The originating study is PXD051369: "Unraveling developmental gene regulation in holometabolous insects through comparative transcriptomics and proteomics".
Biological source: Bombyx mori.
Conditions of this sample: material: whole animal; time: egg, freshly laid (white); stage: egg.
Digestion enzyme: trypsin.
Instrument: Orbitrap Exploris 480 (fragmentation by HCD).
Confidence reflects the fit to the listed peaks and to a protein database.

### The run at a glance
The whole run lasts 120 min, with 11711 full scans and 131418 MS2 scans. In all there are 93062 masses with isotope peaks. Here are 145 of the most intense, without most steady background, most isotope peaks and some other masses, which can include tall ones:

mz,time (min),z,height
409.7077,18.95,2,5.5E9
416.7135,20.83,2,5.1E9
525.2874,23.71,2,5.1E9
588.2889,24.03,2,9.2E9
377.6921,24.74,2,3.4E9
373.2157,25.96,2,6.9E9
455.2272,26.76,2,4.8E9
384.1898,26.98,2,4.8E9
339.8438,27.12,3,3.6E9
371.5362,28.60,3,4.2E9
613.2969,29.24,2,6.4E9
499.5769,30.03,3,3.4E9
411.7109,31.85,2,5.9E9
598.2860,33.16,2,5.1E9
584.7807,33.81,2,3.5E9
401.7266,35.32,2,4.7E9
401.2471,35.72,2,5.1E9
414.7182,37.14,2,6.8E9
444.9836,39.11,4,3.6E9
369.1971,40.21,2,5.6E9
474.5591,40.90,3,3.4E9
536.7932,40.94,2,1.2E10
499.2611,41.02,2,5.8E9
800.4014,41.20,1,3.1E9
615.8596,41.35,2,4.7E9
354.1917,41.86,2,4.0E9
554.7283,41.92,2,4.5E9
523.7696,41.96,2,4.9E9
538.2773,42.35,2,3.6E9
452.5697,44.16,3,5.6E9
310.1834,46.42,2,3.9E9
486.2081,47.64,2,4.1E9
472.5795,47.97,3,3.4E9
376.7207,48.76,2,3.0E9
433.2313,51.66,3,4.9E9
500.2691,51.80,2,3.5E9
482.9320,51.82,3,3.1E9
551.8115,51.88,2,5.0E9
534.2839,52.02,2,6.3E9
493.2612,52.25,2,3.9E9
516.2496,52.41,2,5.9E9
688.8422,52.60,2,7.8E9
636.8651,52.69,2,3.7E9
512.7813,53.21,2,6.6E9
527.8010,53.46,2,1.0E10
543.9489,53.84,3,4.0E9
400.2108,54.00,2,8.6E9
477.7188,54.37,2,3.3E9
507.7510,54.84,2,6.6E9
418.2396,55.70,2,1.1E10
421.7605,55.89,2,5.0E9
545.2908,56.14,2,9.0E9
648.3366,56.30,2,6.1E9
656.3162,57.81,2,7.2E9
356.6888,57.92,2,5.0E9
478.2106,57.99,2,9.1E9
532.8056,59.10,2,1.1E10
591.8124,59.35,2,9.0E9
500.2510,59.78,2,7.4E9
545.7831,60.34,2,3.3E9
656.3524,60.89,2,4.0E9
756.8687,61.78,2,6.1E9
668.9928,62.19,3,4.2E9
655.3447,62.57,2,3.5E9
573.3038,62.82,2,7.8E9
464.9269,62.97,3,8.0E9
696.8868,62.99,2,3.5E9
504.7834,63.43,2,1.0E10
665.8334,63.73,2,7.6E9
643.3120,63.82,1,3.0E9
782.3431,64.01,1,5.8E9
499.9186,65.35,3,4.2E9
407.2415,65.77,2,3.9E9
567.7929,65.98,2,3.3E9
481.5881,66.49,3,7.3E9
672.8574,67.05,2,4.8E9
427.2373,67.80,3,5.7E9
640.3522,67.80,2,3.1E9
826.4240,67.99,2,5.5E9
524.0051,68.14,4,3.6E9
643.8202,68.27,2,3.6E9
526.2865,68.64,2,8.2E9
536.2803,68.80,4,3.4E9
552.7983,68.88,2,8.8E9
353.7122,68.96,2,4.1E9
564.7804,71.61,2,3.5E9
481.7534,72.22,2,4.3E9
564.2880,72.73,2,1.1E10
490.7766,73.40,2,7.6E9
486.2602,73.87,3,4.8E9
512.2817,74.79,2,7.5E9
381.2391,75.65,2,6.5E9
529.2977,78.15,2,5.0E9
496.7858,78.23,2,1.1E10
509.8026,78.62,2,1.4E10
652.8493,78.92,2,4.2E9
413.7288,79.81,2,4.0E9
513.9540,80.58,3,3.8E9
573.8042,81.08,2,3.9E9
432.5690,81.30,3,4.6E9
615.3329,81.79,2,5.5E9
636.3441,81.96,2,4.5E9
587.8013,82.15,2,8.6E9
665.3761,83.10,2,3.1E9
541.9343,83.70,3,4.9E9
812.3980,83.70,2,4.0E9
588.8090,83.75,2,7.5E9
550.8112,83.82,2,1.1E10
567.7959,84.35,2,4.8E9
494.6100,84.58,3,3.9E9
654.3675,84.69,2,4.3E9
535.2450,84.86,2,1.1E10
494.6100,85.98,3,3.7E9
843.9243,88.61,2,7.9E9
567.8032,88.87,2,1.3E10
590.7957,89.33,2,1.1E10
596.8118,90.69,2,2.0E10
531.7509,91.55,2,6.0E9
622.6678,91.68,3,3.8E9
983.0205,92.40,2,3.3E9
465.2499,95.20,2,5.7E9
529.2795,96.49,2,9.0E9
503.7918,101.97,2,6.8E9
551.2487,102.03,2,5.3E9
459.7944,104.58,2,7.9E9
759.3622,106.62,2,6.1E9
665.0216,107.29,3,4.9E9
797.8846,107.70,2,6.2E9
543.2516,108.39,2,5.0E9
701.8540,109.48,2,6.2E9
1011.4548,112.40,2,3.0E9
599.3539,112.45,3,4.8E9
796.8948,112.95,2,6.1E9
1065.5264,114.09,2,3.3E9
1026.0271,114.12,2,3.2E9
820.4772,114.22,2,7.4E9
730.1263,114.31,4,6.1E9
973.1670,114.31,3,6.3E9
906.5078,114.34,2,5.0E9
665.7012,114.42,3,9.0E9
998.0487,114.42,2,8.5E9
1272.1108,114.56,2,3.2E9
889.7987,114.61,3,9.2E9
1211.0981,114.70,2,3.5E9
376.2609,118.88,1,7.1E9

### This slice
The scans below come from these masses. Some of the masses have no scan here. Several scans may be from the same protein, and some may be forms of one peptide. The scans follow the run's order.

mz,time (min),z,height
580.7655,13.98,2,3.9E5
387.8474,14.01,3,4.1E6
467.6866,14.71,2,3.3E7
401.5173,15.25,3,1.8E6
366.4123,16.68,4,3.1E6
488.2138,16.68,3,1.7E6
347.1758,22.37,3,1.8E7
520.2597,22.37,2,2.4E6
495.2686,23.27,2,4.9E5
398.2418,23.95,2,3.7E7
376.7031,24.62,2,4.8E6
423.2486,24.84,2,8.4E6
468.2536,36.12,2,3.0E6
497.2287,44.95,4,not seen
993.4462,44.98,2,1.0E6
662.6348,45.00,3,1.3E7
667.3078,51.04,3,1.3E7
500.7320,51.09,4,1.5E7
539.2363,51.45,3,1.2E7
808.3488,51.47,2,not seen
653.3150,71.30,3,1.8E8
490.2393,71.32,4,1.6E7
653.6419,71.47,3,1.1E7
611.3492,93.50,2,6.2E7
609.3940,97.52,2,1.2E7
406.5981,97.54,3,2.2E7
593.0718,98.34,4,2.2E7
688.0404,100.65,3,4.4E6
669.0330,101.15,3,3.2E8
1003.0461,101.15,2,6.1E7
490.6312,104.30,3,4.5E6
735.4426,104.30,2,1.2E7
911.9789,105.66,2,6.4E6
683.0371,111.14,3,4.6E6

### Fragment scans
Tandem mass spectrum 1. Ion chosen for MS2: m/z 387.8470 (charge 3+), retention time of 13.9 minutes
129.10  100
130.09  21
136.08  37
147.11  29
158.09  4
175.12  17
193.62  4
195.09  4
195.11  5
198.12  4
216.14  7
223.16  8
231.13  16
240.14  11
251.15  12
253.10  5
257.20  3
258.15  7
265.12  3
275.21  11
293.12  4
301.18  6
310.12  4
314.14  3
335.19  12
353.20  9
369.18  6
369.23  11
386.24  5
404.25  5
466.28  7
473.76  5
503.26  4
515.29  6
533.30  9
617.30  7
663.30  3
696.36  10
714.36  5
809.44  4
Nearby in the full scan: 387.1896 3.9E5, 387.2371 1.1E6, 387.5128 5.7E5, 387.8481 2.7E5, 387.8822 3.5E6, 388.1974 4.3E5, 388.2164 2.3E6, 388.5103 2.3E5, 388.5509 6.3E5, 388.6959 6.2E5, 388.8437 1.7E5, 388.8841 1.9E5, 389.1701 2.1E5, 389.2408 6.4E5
Peptide matches:
  DHGHPNDVNR as its M+1 isotope, probability 90%
Fragment assignments: y1 = 175.12, y5 = 617.30, b2 = 253.10, y6 = 714.36, y1-NH3 = 158.09, b3 = 310.12, y4 = 503.26

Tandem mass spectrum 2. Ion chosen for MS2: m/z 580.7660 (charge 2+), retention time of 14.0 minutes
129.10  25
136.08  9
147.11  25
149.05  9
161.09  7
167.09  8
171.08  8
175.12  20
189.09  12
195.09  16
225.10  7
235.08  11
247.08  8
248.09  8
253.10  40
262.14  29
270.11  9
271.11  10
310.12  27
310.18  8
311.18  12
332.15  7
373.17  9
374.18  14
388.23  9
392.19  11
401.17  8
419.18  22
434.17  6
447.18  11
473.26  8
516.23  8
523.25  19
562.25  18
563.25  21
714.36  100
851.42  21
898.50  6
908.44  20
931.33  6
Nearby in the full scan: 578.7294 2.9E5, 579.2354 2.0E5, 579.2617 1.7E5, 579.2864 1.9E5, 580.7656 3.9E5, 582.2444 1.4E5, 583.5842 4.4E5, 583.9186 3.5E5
Peptide matches:
  DHGHPNDVNR, probability 99%
Fragment assignments: y6 = 714.36, b2 = 253.10, b3 = 310.12, a4 = 419.18, y7 = 851.42, y8 = 908.44, y1 = 175.12, y9^2+ = 523.25, int. HG = 195.09, b4 = 447.18, y3 = 388.23, int. HG-CO = 167.09, int. HGH = 332.15, a2 = 225.10

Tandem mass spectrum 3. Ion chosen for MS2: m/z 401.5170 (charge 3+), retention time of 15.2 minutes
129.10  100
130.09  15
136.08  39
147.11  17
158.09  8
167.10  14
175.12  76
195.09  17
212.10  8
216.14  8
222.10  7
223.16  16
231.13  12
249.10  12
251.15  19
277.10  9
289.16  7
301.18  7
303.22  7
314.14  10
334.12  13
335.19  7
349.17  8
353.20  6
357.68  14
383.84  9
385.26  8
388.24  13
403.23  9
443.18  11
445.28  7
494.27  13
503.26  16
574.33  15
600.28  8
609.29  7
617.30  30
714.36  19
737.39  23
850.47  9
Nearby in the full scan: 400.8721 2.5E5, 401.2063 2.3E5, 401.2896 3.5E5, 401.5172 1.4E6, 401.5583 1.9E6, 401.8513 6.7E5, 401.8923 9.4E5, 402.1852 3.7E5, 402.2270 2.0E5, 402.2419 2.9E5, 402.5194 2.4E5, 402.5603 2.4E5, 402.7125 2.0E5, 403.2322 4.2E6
Compared with scan 2, this peptide measures about 42.01 Da heavier. Shared peaks include scan 2's y1, y3 and y6.
Peptide matches:
  (ac)-DHGHPNDVNR, probability 85%
  none of these, probability 15%
Fragment assignments: y1 = 175.12, y5 = 617.30, y6 = 714.36, y4 = 503.26, y6^2+ = 357.68, b3-H2O = 334.12, y3 = 388.24, b2-H2O = 277.10, y6-NH3^2+ = 349.17, y5-NH3 = 600.28, y1-NH3 = 158.09, y2 = 289.16

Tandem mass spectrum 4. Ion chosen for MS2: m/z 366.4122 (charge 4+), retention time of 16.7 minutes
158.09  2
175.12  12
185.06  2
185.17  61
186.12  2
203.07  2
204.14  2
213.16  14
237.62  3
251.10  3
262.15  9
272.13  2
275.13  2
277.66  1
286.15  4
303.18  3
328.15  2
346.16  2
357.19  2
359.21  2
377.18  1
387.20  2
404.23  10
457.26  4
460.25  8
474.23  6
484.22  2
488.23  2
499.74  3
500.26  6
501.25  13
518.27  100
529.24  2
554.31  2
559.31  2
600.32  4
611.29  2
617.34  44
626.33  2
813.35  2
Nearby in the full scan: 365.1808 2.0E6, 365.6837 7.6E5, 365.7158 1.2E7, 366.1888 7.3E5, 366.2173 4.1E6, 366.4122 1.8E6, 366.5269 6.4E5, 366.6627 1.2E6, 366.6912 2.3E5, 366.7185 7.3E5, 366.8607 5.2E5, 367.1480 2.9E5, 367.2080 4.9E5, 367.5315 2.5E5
Peptide matches:
  ADDYGKSDHPDSR, probability 90%
Fragment assignments: y1 = 175.12, y2 = 262.15, y4 = 474.23, y4^2+ = 237.62, y9^2+ = 499.74, y7 = 813.35, y5 = 611.29, y1-NH3 = 158.09, y3 = 377.18

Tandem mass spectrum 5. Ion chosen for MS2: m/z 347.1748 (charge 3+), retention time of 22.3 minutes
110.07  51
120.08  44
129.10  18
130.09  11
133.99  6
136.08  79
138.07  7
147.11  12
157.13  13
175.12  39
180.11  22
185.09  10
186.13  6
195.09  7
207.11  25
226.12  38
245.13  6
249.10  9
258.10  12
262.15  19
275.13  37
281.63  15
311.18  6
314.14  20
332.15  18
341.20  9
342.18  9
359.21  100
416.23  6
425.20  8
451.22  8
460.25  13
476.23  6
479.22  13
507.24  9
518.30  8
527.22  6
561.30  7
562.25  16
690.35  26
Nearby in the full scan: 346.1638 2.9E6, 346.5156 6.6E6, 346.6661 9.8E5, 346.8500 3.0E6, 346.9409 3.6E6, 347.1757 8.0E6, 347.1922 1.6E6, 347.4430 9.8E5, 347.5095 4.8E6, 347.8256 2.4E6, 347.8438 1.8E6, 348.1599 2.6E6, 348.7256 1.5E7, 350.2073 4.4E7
Peptide matches:
  HHGFTTPSR, probability 99%
Fragment assignments: y3 = 359.21, imm H = 110.07, imm F = 120.08, y1 = 175.12, b2 = 275.13, y3^2+ = 180.11, b3-H2O = 314.14, y2 = 262.15, b3 = 332.15, b5-H2O = 562.25, b5-H2O^2+ = 281.63, y4 = 460.25, b4 = 479.22, int. PS = 185.09, y3-NH3 = 342.18, y3-H2O = 341.20, a4 = 451.22, int. HG = 195.09, y5 = 561.30, b2^2+ = 138.07, y2-NH3 = 245.13

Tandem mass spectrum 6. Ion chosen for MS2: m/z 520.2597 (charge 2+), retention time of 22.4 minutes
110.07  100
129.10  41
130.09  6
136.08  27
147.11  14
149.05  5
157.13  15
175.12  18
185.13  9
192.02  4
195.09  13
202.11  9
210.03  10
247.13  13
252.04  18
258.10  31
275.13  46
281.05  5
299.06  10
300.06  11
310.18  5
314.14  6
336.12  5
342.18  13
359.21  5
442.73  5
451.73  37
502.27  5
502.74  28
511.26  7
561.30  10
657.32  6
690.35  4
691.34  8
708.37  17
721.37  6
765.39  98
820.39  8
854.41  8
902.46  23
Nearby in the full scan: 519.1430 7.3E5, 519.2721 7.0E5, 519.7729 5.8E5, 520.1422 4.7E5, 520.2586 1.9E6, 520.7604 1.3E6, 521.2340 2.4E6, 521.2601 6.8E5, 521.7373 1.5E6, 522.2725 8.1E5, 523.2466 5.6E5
Same neutral mass as scan 5, at another charge and at about the same time. Shared peaks include that scan's b2, y1, y3 and y5.
Peptide matches:
  HHGFTTPSR, probability 99%
Fragment assignments: imm H = 110.07, y7 = 765.39, b2 = 275.13, y8^2+ = 451.73, y8 = 902.46, y1 = 175.12, y6 = 708.37, y3-NH3 = 342.18, a2 = 247.13, int. HG = 195.09, y5 = 561.30, y6-NH3 = 691.34, b3-H2O = 314.14, y3 = 359.21, y8-H2O^2+ = 442.73

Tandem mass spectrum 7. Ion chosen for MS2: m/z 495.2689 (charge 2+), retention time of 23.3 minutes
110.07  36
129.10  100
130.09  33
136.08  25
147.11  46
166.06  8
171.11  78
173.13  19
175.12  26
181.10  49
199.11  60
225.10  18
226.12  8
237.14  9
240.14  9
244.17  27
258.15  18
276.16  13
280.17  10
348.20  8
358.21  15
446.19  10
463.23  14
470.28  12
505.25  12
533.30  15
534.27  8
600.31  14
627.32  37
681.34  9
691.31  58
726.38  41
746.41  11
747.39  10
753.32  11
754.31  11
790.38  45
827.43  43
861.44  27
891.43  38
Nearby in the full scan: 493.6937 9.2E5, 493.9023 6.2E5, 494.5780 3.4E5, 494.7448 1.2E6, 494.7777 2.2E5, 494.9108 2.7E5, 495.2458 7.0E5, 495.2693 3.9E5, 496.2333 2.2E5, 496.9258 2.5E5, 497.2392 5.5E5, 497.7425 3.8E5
Peptide matches:
  KDNVGSLEK, probability 99%
Fragment assignments: y1-H2O = 129.10, y1 = 147.11, y1-NH3 = 130.09, y8 = 861.44, y2-H2O = 258.15, y5 = 533.30, y2 = 276.16, y7 = 746.41, b2-H2O = 226.12

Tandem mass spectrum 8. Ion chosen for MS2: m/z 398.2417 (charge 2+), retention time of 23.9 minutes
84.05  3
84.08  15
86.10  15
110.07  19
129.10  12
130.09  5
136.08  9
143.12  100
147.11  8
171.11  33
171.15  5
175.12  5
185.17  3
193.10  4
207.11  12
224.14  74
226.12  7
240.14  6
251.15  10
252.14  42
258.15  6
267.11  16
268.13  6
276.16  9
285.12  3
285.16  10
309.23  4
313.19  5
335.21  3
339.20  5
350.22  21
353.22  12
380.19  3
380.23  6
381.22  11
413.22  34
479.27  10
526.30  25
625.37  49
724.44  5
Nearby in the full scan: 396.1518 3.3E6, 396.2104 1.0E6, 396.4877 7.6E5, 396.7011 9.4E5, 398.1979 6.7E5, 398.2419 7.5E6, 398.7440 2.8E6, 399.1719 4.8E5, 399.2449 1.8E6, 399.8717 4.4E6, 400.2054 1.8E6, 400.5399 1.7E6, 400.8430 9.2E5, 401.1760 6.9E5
Peptide matches:
  AVVLHEK, probability 99%
Fragment assignments: a2 = 143.12, y5 = 625.37, y3 = 413.22, b2 = 171.11, y4 = 526.30, int. VLH = 350.22, imm H = 110.07, int. HE = 267.11, imm K-NH3 = 84.08, imm L/I = 86.10, y1-H2O = 129.10, int. VLHE = 479.27, int. LH = 251.15, y2 = 276.16, y1 = 147.11, y2-H2O = 258.15, y5^2+ = 313.19, y6 = 724.44, y1-NH3 = 130.09, imm E-H2O = 84.05

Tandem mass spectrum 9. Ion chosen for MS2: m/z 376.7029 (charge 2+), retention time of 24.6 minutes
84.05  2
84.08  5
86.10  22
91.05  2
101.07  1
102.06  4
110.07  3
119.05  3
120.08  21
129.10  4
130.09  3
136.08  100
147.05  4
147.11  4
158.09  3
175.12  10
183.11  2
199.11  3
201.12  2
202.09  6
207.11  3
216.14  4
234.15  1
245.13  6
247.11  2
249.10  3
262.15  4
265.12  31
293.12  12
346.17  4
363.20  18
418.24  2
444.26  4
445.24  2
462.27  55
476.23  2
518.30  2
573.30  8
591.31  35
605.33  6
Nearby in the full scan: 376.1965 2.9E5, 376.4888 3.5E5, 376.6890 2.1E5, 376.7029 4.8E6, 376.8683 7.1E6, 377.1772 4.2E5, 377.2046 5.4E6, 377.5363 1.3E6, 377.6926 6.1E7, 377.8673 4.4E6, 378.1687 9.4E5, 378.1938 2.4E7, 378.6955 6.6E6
Peptide matches:
  FSNASVK, probability 90%
Fragment assignments: imm F = 120.08, y6 = 605.33, imm K-NH3 = 84.08, y1-H2O = 129.10, y1 = 147.11, a2 = 207.11, y1-NH3 = 130.09, y5 = 518.30

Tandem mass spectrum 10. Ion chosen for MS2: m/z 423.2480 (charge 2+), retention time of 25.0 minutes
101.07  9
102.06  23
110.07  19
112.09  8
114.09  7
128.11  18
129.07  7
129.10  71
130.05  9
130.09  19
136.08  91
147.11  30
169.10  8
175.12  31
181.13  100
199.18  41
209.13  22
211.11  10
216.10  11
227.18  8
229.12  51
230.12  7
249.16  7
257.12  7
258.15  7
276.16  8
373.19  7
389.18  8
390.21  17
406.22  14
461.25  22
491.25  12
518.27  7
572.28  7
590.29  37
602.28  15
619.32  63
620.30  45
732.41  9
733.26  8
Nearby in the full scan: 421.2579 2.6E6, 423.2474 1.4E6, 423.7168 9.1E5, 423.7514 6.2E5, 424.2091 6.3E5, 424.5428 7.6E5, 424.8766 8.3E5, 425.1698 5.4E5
Peptide matches:
  LITQQSR, probability 99%
Fragment assignments: y5 = 619.32, a2 = 199.18, y1 = 175.12, y3 = 390.21, y6 = 732.41, imm Q = 101.07, imm R-NH3 = 112.09, b2 = 227.18, y4 = 518.27, y3-NH3 = 373.19

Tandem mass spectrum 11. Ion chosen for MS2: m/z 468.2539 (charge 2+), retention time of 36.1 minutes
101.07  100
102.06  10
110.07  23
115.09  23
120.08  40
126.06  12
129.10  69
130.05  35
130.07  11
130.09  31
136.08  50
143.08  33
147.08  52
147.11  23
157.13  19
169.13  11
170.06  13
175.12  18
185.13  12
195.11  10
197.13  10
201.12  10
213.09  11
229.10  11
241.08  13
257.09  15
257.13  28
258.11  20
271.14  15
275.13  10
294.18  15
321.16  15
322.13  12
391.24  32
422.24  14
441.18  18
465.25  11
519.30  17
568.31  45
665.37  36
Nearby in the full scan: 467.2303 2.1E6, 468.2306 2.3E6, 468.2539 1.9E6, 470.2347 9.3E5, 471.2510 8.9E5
Peptide matches:
  AAQPPPVQQ, probability 99%
Fragment assignments: imm Q = 101.07, y1 = 147.08, y5 = 568.31, y6 = 665.37, y1-NH3 = 130.05, b2 = 143.08, int. PPPV = 391.24, y2-H2O = 257.13, a2 = 115.09, y2-NH3 = 258.11, int. PPPVQ = 519.30, int. PPV = 294.18, b3 = 271.14, int. PPVQ = 422.24, b5 = 465.25, y2 = 275.13

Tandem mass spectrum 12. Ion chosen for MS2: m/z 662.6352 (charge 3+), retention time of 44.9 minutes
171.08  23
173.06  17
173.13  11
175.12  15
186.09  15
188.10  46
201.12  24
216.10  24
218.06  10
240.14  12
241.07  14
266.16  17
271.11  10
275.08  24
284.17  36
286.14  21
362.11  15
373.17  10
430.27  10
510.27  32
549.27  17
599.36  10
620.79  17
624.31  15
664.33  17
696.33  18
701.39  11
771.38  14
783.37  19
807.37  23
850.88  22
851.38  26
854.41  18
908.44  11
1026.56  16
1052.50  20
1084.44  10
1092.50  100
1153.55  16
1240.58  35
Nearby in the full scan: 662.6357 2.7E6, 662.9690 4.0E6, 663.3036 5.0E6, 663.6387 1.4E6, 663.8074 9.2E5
Peptide matches:
  GDLSGGC(cam)VSTGSHFNPEHK, probability 99%
Fragment assignments: y2 = 284.17, y11 = 1240.58, y4 = 510.27, y16^2+ iso1 = 851.38, int. GGC(cam) = 275.08, y15^2+ = 807.37, y16^2+ = 850.88, b3 = 286.14, y9 = 1052.50, b2 = 173.06, y11^2+ = 620.79, y2-H2O = 266.16, y10 = 1153.55, int. SGGC(cam) = 362.11, y5 = 624.31, y6 = 771.38, y7 = 908.44, b4 = 373.17

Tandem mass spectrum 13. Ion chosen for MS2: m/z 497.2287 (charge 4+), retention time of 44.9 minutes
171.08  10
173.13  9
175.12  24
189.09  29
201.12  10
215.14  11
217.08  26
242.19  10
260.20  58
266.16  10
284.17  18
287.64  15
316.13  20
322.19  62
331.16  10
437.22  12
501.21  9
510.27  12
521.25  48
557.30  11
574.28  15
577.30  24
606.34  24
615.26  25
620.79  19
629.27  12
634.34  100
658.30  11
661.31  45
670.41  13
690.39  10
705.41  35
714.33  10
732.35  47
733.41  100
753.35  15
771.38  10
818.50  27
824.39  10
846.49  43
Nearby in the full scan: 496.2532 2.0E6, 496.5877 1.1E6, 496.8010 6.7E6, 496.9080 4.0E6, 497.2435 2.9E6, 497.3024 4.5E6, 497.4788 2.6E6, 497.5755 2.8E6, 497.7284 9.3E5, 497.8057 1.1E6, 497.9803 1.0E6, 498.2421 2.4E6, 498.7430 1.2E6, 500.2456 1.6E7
The same neutral mass as scan 12, in a different charge state and at about the same time. The peaks in common include scan 12's y2, y4, y6 and y11^2+.
Peptide matches:
  GDLSGGC(cam)VSTGSHFNPEHK, probability 60%
  none of these, probability 40%
Fragment assignments: y12-H2O^2+ = 661.31, y11^2+ = 620.79, y2 = 284.17, y4 = 510.27, y2-H2O = 266.16, y6 = 771.38

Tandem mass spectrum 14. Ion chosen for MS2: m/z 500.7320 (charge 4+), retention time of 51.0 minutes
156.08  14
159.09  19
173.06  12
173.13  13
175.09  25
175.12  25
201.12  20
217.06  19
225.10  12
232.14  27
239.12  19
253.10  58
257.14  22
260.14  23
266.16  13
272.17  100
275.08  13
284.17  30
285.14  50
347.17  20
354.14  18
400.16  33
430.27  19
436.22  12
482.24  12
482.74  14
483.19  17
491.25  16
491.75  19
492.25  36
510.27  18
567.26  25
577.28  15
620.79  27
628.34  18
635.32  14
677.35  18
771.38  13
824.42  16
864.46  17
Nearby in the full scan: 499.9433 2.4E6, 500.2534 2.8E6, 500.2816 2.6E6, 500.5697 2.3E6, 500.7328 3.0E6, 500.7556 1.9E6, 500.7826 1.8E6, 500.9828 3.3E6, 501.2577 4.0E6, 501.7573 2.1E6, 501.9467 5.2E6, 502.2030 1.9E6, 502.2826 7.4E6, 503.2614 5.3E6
Peptide matches:
  GDLSGGC(cam)LSTGSHFNPEHK, probability 90%
Fragment assignments: y2 = 284.17, y11^2+ = 620.79, y4 = 510.27, y10^2+ = 577.28, y6 = 771.38, y2-H2O = 266.16, b2 = 173.06

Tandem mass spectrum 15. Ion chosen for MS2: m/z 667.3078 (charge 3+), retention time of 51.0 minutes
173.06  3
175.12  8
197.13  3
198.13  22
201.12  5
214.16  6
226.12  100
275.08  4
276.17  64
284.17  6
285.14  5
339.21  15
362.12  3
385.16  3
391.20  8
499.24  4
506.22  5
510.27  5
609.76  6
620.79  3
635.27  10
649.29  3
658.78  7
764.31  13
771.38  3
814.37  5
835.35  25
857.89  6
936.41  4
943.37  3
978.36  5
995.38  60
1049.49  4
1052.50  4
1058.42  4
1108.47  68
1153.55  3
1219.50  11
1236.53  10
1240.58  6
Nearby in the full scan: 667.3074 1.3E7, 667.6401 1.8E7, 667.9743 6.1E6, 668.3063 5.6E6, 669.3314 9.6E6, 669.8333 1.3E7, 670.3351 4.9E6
The same neutral mass as scan 14, at another charge and at about the same time. Recurring here: scan 14's b2, y2, y4, y6 and y11^2+.
Peptide matches:
  GDLSGGC(cam)LSTGSHFNPEHK, probability 90%
Fragment assignments: y16^2+ = 857.89, y2 = 284.17, y11 = 1240.58, y4 = 510.27, y15^2+ = 814.37, y9 = 1052.50, y10 = 1153.55, b2 = 173.06, y11^2+ = 620.79, y6 = 771.38

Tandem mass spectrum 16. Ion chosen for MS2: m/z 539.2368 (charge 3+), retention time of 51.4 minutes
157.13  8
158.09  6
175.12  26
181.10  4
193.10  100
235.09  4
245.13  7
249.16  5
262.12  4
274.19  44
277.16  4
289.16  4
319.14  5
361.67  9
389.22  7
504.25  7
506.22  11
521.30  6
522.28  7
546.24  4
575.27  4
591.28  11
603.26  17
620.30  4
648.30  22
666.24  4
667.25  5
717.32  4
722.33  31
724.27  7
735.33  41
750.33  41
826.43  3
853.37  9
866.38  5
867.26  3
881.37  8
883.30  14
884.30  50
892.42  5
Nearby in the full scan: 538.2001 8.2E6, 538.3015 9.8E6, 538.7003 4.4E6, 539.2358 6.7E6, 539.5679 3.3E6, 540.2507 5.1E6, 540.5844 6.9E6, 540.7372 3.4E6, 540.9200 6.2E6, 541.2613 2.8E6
Peptide matches:
  MREEGFMSGSDDVR, probability 99%
Fragment assignments: y2 = 274.19, y7 = 735.33, b6 = 750.33, a6 = 722.33, y1 = 175.12, y6 = 648.30, b5 = 603.26, y5 = 591.28, a7 = 853.37, b7 = 881.37, y3 = 389.22, y1-NH3 = 158.09, y8 = 866.38, b4 = 546.24, y7-H2O = 717.32

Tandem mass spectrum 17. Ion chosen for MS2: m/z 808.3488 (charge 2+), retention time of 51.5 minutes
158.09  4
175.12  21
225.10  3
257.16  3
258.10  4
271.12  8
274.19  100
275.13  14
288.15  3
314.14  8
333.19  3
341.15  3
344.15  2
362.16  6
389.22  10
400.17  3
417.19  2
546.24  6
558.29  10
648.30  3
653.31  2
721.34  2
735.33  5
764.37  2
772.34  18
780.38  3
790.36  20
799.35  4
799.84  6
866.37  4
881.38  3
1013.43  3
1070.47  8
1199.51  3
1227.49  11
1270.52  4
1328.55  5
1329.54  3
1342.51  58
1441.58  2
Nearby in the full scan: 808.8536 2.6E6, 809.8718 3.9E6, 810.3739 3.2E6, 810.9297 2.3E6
Same neutral mass as scan 16, at another charge and at about the same time. Shared peaks include that scan's b4, b7, y1, y2, y3, y6, y7 and y8.
Peptide matches:
  MREEGFMSGSDDVR, probability 99%
Fragment assignments: y2 = 274.19, b12 = 1342.51, y1 = 175.12, b11 = 1227.49, y3 = 389.22, b2-NH3 = 271.12, y10 = 1070.47, b4 = 546.24, precursor-NH3^2+ = 799.84, y7 = 735.33, y12 = 1328.55, y8 = 866.37, precursor-H2O^2+ = 799.35, y1-NH3 = 158.09, b2 = 288.15, b7 = 881.38, y2-NH3 = 257.16, b3-NH3 = 400.17, y6 = 648.30, y11 = 1199.51, b13 = 1441.58, b3 = 417.19

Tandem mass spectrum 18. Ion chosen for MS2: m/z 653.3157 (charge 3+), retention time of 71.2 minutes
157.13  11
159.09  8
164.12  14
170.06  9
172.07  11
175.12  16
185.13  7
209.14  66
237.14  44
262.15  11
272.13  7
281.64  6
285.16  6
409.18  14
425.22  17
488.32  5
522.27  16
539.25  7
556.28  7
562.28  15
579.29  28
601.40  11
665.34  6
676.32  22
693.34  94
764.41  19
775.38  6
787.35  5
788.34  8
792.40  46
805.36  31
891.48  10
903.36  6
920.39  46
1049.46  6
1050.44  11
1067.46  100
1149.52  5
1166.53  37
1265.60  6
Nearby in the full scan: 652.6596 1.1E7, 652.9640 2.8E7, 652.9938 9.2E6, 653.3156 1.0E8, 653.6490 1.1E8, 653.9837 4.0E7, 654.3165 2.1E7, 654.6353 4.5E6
Peptide matches:
  HVGDLGNVVFDENHYSR, probability 99%
Fragment assignments: y8 = 1067.46, b7 = 693.34, a2 = 209.14, b8 = 792.40, y7 = 920.39, b2 = 237.14, y9 = 1166.53, y6 = 805.36, b6 = 579.29, y5 = 676.32, a8 = 764.41, y3 = 425.22, b5 = 522.27, y1 = 175.12, y4 = 562.28, b4 = 409.18, y8-NH3 = 1050.44, y2 = 262.15, int. GN = 172.07, b9 = 891.48, y6-NH3 = 788.34, int. VGD = 272.13, y10 = 1265.60, int. LGN = 285.16, y4^2+ = 281.64, a7 = 665.34, y13^2+ = 775.38, y8-H2O = 1049.46, y7-NH3 = 903.36, y6-H2O = 787.35

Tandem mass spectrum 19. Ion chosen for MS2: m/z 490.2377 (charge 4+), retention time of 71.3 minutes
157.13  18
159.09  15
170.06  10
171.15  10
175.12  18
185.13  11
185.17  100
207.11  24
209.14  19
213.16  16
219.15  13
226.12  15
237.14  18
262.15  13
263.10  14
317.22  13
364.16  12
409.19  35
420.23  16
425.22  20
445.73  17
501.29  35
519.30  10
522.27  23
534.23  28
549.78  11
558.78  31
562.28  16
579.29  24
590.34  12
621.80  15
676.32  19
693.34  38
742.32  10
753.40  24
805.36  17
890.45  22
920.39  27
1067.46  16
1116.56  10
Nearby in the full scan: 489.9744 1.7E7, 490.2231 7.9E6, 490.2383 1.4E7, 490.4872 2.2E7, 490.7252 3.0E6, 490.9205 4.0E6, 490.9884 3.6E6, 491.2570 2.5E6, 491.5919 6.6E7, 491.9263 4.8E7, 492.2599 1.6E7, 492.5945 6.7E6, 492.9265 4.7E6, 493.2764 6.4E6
Same neutral mass as scan 18, in a different charge state and at about the same time. Recurring here: scan 18's y1, y2, y3, y4, y5, y6, y7 and y8.
Peptide matches:
  HVGDLGNVVFDENHYSR, probability 99%
Fragment assignments: b7 = 693.34, b4 = 409.19, y8^2+ = 534.23, y7 = 920.39, b6 = 579.29, b5 = 522.27, y3 = 425.22, y5 = 676.32, a2 = 209.14, y1 = 175.12, b2 = 237.14, y6 = 805.36, y8 = 1067.46, y4 = 562.28, int. FD = 263.10, y2 = 262.15

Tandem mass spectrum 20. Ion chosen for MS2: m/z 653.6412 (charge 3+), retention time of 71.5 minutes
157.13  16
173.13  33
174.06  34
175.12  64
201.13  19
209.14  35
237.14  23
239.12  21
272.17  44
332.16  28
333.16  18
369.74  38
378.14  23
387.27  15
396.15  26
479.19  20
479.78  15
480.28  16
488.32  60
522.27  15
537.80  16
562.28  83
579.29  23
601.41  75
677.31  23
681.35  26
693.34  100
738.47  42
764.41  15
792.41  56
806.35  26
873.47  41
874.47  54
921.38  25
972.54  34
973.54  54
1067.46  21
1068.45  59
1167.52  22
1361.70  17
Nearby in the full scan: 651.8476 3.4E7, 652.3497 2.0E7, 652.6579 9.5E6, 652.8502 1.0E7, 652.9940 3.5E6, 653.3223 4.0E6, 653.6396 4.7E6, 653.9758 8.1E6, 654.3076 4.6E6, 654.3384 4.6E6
Relative to scan 18, the neutral mass is about 0.98 Da heavier. Recurring here: scan 18's b2, b5, b6, b7, b8, y1 and y4. Moved by the same mass: that scan's y5 to 677.31, y6 to 806.35, y7 to 921.38, y8 to 1068.45, y9 to 1167.52.
Peptide matches:
  HVGDLGNVVFDEN(deam)HYSR, probability 99%
Fragment assignments: b7 = 693.34, y4 = 562.28, y1 = 175.12, y8 = 1068.45, b8 = 792.41, b9-H2O = 873.47, a2 = 209.14, y6 = 806.35, y7 = 921.38, y5 = 677.31, b2 = 237.14, b6 = 579.29, y9 = 1167.52, b5 = 522.27, a8 = 764.41

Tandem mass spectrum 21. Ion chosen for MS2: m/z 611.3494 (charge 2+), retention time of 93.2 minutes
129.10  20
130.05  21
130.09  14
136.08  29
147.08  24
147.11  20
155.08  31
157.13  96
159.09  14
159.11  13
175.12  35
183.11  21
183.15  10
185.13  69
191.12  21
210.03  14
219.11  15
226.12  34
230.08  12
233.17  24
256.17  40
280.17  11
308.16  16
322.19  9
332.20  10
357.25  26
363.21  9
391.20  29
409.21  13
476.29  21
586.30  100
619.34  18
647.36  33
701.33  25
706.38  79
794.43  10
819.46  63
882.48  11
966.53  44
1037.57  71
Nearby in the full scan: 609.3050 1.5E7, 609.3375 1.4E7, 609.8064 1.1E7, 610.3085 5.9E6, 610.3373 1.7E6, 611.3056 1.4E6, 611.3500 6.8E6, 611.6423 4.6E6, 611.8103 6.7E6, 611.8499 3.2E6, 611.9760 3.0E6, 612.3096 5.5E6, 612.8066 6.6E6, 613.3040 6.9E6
Peptide matches:
  AIAFLSTETIR, probability 99%
Fragment assignments: a2 = 157.13, y6 = 706.38, y9 = 1037.57, b2 = 185.13, y7 = 819.46, y8 = 966.53, b3 = 256.17, y1 = 175.12, int. AF-CO = 191.12, y5 = 619.34, int. AF = 219.11, int. IAF = 332.20

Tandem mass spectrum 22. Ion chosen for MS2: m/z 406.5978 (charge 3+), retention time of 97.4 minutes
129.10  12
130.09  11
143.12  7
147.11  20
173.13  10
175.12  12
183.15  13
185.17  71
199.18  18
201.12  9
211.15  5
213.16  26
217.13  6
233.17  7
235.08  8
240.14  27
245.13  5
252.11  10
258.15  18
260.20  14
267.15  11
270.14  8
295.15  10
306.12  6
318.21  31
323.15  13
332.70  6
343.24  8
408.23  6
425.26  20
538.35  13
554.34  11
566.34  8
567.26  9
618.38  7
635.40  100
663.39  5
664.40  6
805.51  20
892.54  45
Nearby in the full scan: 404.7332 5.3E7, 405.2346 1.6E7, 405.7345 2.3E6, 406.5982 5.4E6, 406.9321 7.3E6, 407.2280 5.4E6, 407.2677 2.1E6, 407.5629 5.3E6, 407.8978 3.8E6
Peptide matches:
  VLISGLPLHIR, probability 99%
Fragment assignments: y5 = 635.40, a2 = 185.17, y8 = 892.54, y5^2+ = 318.21, int. ISG-H2O = 240.14, b2 = 213.16, y7 = 805.51, y3 = 425.26, int. ISG = 258.15, y4 = 538.35, int. LP-CO = 183.15, y1 = 175.12, int. IS-CO = 173.13, int. IS = 201.12, y5-NH3 = 618.38, int. LP = 211.15

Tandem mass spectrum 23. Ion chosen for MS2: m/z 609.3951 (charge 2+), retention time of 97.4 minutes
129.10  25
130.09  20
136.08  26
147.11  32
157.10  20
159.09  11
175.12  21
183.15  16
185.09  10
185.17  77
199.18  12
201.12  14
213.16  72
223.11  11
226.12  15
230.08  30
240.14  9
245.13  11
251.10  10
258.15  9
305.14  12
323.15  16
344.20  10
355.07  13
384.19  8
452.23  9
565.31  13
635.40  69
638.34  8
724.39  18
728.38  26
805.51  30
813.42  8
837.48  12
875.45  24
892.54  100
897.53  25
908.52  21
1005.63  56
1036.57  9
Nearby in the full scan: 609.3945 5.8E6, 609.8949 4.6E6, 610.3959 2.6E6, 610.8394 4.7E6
Same neutral mass as scan 22, in a different charge state and at about the same time. Recurring here: that scan's b2, y1, y5, y7 and y8.
Peptide matches:
  VLISGLPLHIR, probability 99%
Fragment assignments: y8 = 892.54, a2 = 185.17, b2 = 213.16, y5 = 635.40, y9 = 1005.63, y7 = 805.51, y1 = 175.12, int. IS = 201.12, int. ISG = 258.15, int. ISG-H2O = 240.14
Looks chimeric with: DNLFYIYNR (2+, m/z 609.30): b2 = 230.08, y3 = 452.23, y4 = 565.31, y5 = 728.38, y6 = 875.45

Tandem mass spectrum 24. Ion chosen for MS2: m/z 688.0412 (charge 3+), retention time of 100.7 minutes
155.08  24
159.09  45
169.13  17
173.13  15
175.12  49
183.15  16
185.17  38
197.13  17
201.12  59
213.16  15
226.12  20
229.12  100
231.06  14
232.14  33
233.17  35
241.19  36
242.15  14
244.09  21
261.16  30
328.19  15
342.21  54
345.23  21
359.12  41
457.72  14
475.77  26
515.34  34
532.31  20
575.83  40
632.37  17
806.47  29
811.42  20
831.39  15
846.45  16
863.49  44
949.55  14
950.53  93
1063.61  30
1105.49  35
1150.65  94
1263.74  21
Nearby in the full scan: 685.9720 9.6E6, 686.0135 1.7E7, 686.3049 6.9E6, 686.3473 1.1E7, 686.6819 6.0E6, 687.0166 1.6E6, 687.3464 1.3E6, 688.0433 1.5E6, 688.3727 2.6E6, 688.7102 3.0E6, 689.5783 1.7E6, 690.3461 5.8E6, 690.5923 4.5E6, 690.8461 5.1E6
Peptide matches:
  IDLVDDQISLSGPH(cam)GIIGR, probability 75%
  none of these, probability 25%
Fragment assignments: b2 = 229.12, y11 = 1150.65, y9 = 950.53, a2 = 201.12, b3 = 342.21, y1 = 175.12, y8 = 863.49, int. DDQ = 359.12, y11^2+ = 575.83, int. LV-CO = 185.17, y5 = 515.34, y2 = 232.14, y10 = 1063.61, y7 = 806.47, y9^2+ = 475.77, int. GP = 155.08, y3 = 345.23, int. DQ = 244.09, y12 = 1263.74, y15^2+ = 811.42, y10^2+ = 532.31, y12^2+ = 632.37, int. LV = 213.16, int. DLV = 328.19, int. QI = 242.15

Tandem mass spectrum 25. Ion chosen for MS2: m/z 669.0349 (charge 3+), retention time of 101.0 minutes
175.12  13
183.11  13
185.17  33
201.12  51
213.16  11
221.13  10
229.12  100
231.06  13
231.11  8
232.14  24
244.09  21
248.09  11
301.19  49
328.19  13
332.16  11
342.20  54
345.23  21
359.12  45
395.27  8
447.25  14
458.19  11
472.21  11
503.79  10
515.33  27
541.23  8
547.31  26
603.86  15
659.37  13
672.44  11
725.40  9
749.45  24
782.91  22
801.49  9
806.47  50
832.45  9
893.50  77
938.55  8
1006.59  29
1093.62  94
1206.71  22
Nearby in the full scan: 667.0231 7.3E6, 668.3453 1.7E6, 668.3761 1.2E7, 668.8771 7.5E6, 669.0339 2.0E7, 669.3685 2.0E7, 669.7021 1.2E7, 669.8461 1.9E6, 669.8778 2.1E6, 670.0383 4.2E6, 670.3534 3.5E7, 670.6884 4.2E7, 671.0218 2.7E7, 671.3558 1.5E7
Peptide matches:
  IDLVDDQISLSGPHGIIGR, probability 99%
Fragment assignments: b2 = 229.12, y11 = 1093.62, y9 = 893.50, b3 = 342.20, a2 = 201.12, y8 = 806.47, int. DDQ = 359.12, int. LV-CO = 185.17, y10 = 1006.59, y5 = 515.33, y11^2+ = 547.31, y2 = 232.14, y7 = 749.45, y15^2+ = 782.91, y12 = 1206.71, int. DQ = 244.09, y3 = 345.23, y12^2+ = 603.86, y9^2+ = 447.25, y1 = 175.12, int. DD = 231.06, int. DLV = 328.19, y13-NH3^2+ = 659.37, int. LV = 213.16, int. DDQI = 472.21, int. VDDQ = 458.19, y10^2+ = 503.79, y14^2+ = 725.40, y16^2+ = 832.45

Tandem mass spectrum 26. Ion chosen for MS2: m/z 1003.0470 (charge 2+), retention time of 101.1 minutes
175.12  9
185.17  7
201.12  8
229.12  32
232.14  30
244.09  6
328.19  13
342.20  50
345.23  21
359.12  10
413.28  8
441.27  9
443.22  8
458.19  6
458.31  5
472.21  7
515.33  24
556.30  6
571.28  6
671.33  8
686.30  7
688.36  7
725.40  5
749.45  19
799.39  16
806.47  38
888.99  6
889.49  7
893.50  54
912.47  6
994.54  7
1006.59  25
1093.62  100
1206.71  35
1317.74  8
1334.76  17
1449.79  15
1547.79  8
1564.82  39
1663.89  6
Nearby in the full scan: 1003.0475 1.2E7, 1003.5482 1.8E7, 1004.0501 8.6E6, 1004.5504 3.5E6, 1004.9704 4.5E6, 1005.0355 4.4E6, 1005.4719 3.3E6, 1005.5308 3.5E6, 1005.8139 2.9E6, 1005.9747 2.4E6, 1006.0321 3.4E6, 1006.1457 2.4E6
The same neutral mass as scan 25, at another charge and at about the same time. Shared peaks include that scan's y5, y7, y8, y9, y10, y11, y12 and y14^2+.
Peptide matches:
  IDLVDDQISLSGPHGIIGR, probability 99%
Fragment assignments: y11 = 1093.62, y9 = 893.50, b3 = 342.20, y15 = 1564.82, y8 = 806.47, y12 = 1206.71, b2 = 229.12, y2 = 232.14, y10 = 1006.59, y5 = 515.33, y3 = 345.23, y7 = 749.45, y13 = 1334.76, b7 = 799.39, y14 = 1449.79, int. DLV = 328.19, int. DDQ = 359.12, b4 = 441.27, y1 = 175.12, b15 = 1547.79, a2 = 201.12, b6 = 671.33, y13-NH3 = 1317.74, a4 = 413.28, int. DLVD = 443.22, int. DDQI = 472.21, y17^2+ iso1 = 889.49, precursor-NH3^2+ = 994.54, y16 = 1663.89, b8 = 912.47, int. DQ = 244.09, b5 = 556.30, int. VDDQ = 458.19, y17^2+ = 888.99, y4 = 458.31, y14^2+ = 725.40

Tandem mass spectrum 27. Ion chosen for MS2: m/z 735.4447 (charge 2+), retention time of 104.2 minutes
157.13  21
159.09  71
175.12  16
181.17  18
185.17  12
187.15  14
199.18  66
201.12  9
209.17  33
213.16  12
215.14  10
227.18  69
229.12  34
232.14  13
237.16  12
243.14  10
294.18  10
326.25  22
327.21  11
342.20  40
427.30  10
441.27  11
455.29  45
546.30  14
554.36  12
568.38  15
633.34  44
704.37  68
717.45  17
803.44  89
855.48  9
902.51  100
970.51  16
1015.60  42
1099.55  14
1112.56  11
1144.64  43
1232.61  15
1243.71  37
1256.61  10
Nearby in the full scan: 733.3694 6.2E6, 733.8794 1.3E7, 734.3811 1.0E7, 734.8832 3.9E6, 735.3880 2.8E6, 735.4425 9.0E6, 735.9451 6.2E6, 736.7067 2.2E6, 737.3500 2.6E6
Peptide matches:
  LIVEIVVASSQVGR, probability 99%
Fragment assignments: y9 = 902.51, y8 = 803.44, b2 = 227.18, y7 = 704.37, a2 = 199.18, b4 = 455.29, y6 = 633.34, y11 = 1144.64, y10 = 1015.60, int. IVE = 342.20, y12 = 1243.71, int. VE = 229.12, b2-H2O = 209.17, b3 = 326.25, y1 = 175.12, b5 = 568.38, y5 = 546.30, y2 = 232.14, int. IV = 213.16, int. IV-CO = 185.17, int. VEIV = 441.27, int. EI-CO = 215.14, a4 = 427.30, int. EI = 243.14, int. VE-CO = 201.12

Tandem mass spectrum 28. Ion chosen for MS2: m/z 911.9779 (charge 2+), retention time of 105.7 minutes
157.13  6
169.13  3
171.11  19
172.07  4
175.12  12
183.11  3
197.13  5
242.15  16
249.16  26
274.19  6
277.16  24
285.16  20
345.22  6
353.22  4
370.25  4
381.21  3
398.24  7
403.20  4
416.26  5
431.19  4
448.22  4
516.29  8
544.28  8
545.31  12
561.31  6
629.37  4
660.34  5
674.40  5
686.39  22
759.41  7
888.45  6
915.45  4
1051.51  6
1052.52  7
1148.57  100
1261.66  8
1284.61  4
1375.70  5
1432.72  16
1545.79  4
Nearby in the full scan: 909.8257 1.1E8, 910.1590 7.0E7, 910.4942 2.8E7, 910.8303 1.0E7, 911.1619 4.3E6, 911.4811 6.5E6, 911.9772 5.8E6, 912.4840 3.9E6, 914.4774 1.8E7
Peptide matches:
  LYIGNLPYEVDEAAVR as its M+1 isotope, probability 99%
Fragment assignments: y10 = 1148.57, a2 = 249.16, b2 = 277.16, int. IGN = 285.16, int. IG = 171.11, y13 = 1432.72, int. AAV = 242.15, y1 = 175.12, y5 = 545.31, b5-NH3 = 544.28, y11 = 1261.66, y9 iso1 = 1052.52, y7 = 759.41, int. IGNL = 398.24, y9 = 1051.51, y2 = 274.19, b5 = 561.31, y8 = 888.45, y6 = 660.34, y12 = 1375.70, y4 = 416.26, b6 = 674.40, y14 = 1545.79, int. GN = 172.07, int. YIGN = 448.22

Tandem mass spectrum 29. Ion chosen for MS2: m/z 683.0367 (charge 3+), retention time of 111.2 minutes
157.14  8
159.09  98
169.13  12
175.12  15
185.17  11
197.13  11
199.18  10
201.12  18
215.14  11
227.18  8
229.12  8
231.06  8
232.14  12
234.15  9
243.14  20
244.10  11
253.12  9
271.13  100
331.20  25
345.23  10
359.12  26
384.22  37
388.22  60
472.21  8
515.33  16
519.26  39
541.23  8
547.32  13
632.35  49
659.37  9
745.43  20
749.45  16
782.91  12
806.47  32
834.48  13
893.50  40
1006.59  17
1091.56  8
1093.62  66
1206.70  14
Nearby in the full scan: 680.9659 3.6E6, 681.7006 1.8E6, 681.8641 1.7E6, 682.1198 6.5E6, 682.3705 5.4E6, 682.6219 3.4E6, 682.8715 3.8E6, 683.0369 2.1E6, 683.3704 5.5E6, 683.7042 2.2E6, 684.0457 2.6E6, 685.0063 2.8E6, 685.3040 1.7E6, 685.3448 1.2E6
Against scan 25, this peptide measures about 42.01 Da heavier. Recurring here: scan 25's y7, y8, y9, y10, y11, y11^2+, y12 and y15^2+. Shifted by that mass: that scan's b2 to 271.13, b3 to 384.22.
Peptide matches:
  (ac)-IDLVDDQISLSGPHGIIGR, probability 85%
  none of these, probability 15%
Fragment assignments: b2 = 271.13, y11 = 1093.62, y9 = 893.50, b3 = 384.22, y8 = 806.47, int. DDQ = 359.12, a2 = 243.14, int. IS = 201.12, y10 = 1006.59, y5 = 515.33, y7 = 749.45, y1 = 175.12, y12 = 1206.70, y11^2+ = 547.32, y2 = 232.14, y15^2+ = 782.91, int. DQ = 244.10, int. II-CO = 199.18, y3 = 345.23, y13-NH3^2+ = 659.37, b2-H2O = 253.12, int. DL = 229.12, int. DDQI = 472.21, int. II = 227.18, int. DD = 231.06

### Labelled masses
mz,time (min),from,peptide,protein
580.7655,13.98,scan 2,DHGHPNDVNR,time
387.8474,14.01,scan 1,DHGHPNDVNR as its M+1 isotope,time
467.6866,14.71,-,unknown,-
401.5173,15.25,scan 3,(ac)-DHGHPNDVNR,time
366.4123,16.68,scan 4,ADDYGKSDHPDSR,time
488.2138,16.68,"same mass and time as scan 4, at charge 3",ADDYGKSDHPDSR,time
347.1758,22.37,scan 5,HHGFTTPSR,time
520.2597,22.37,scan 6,HHGFTTPSR,time
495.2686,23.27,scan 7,KDNVGSLEK,RRM domain-containing protein (A0A8R2HN38)
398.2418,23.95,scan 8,AVVLHEK,time
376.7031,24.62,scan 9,FSNASVK,RRM domain-containing protein (A0A8R2HN38)
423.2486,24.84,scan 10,LITQQSR,RRM domain-containing protein (A0A8R2HN38)
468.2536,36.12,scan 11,AAQPPPVQQ,RRM domain-containing protein (A0A8R2HN38)
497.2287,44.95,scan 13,GDLSGGC(cam)VSTGSHFNPEHK (uncertain),"a variant or close relative of time, if the peptide is right"
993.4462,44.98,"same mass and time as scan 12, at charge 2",GDLSGGC(cam)VSTGSHFNPEHK,a variant or close relative of time
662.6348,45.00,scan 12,GDLSGGC(cam)VSTGSHFNPEHK,a variant or close relative of time
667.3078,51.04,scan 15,GDLSGGC(cam)LSTGSHFNPEHK,time
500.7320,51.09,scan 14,GDLSGGC(cam)LSTGSHFNPEHK,time
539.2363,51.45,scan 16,MREEGFMSGSDDVR,RRM domain-containing protein (A0A8R2HN38)
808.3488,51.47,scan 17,MREEGFMSGSDDVR,RRM domain-containing protein (A0A8R2HN38)
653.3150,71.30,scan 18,HVGDLGNVVFDENHYSR,time
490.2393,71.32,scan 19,HVGDLGNVVFDENHYSR,time
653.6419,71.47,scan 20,HVGDLGNVVFDEN(deam)HYSR,time
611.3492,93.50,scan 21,AIAFLSTETIR,a variant or close relative of time
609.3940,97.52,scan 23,VLISGLPLHIR,RRM domain-containing protein (A0A8R2HN38)
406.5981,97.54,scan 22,VLISGLPLHIR,RRM domain-containing protein (A0A8R2HN38)
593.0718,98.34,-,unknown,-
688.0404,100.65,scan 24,IDLVDDQISLSGPH(cam)GIIGR (uncertain),"time, if the peptide is right"
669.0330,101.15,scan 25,IDLVDDQISLSGPHGIIGR,time
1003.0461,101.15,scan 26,IDLVDDQISLSGPHGIIGR,time
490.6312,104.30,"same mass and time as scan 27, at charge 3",LIVEIVVASSQVGR,RRM domain-containing protein (A0A8R2HN38)
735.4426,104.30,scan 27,LIVEIVVASSQVGR,RRM domain-containing protein (A0A8R2HN38)
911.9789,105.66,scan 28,LYIGNLPYEVDEAAVR as its M+1 isotope,RRM domain-containing protein (A0A8R2HN38)
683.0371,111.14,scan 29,(ac)-IDLVDDQISLSGPHGIIGR,time

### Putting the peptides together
- Scans 1, 2, 3, 4, 5, 6, 8, 12, 14, 15, 18, 19, 20, 21, 25, 26 and 29: 9 peptides of Superoxide dismutase [Cu-Zn] (time, Q08J22) or of its close relatives. Scans 13 and 24 may belong here too.
- Scans 7, 9, 10, 11, 16, 17, 22, 23, 27 and 28: 8 peptides of RRM domain-containing protein (A0A8R2HN38). These scans cover residues 14-29, 119-129, 246-252, 260-268, 462-468, 509-536 and 607-615 of its 615 residues.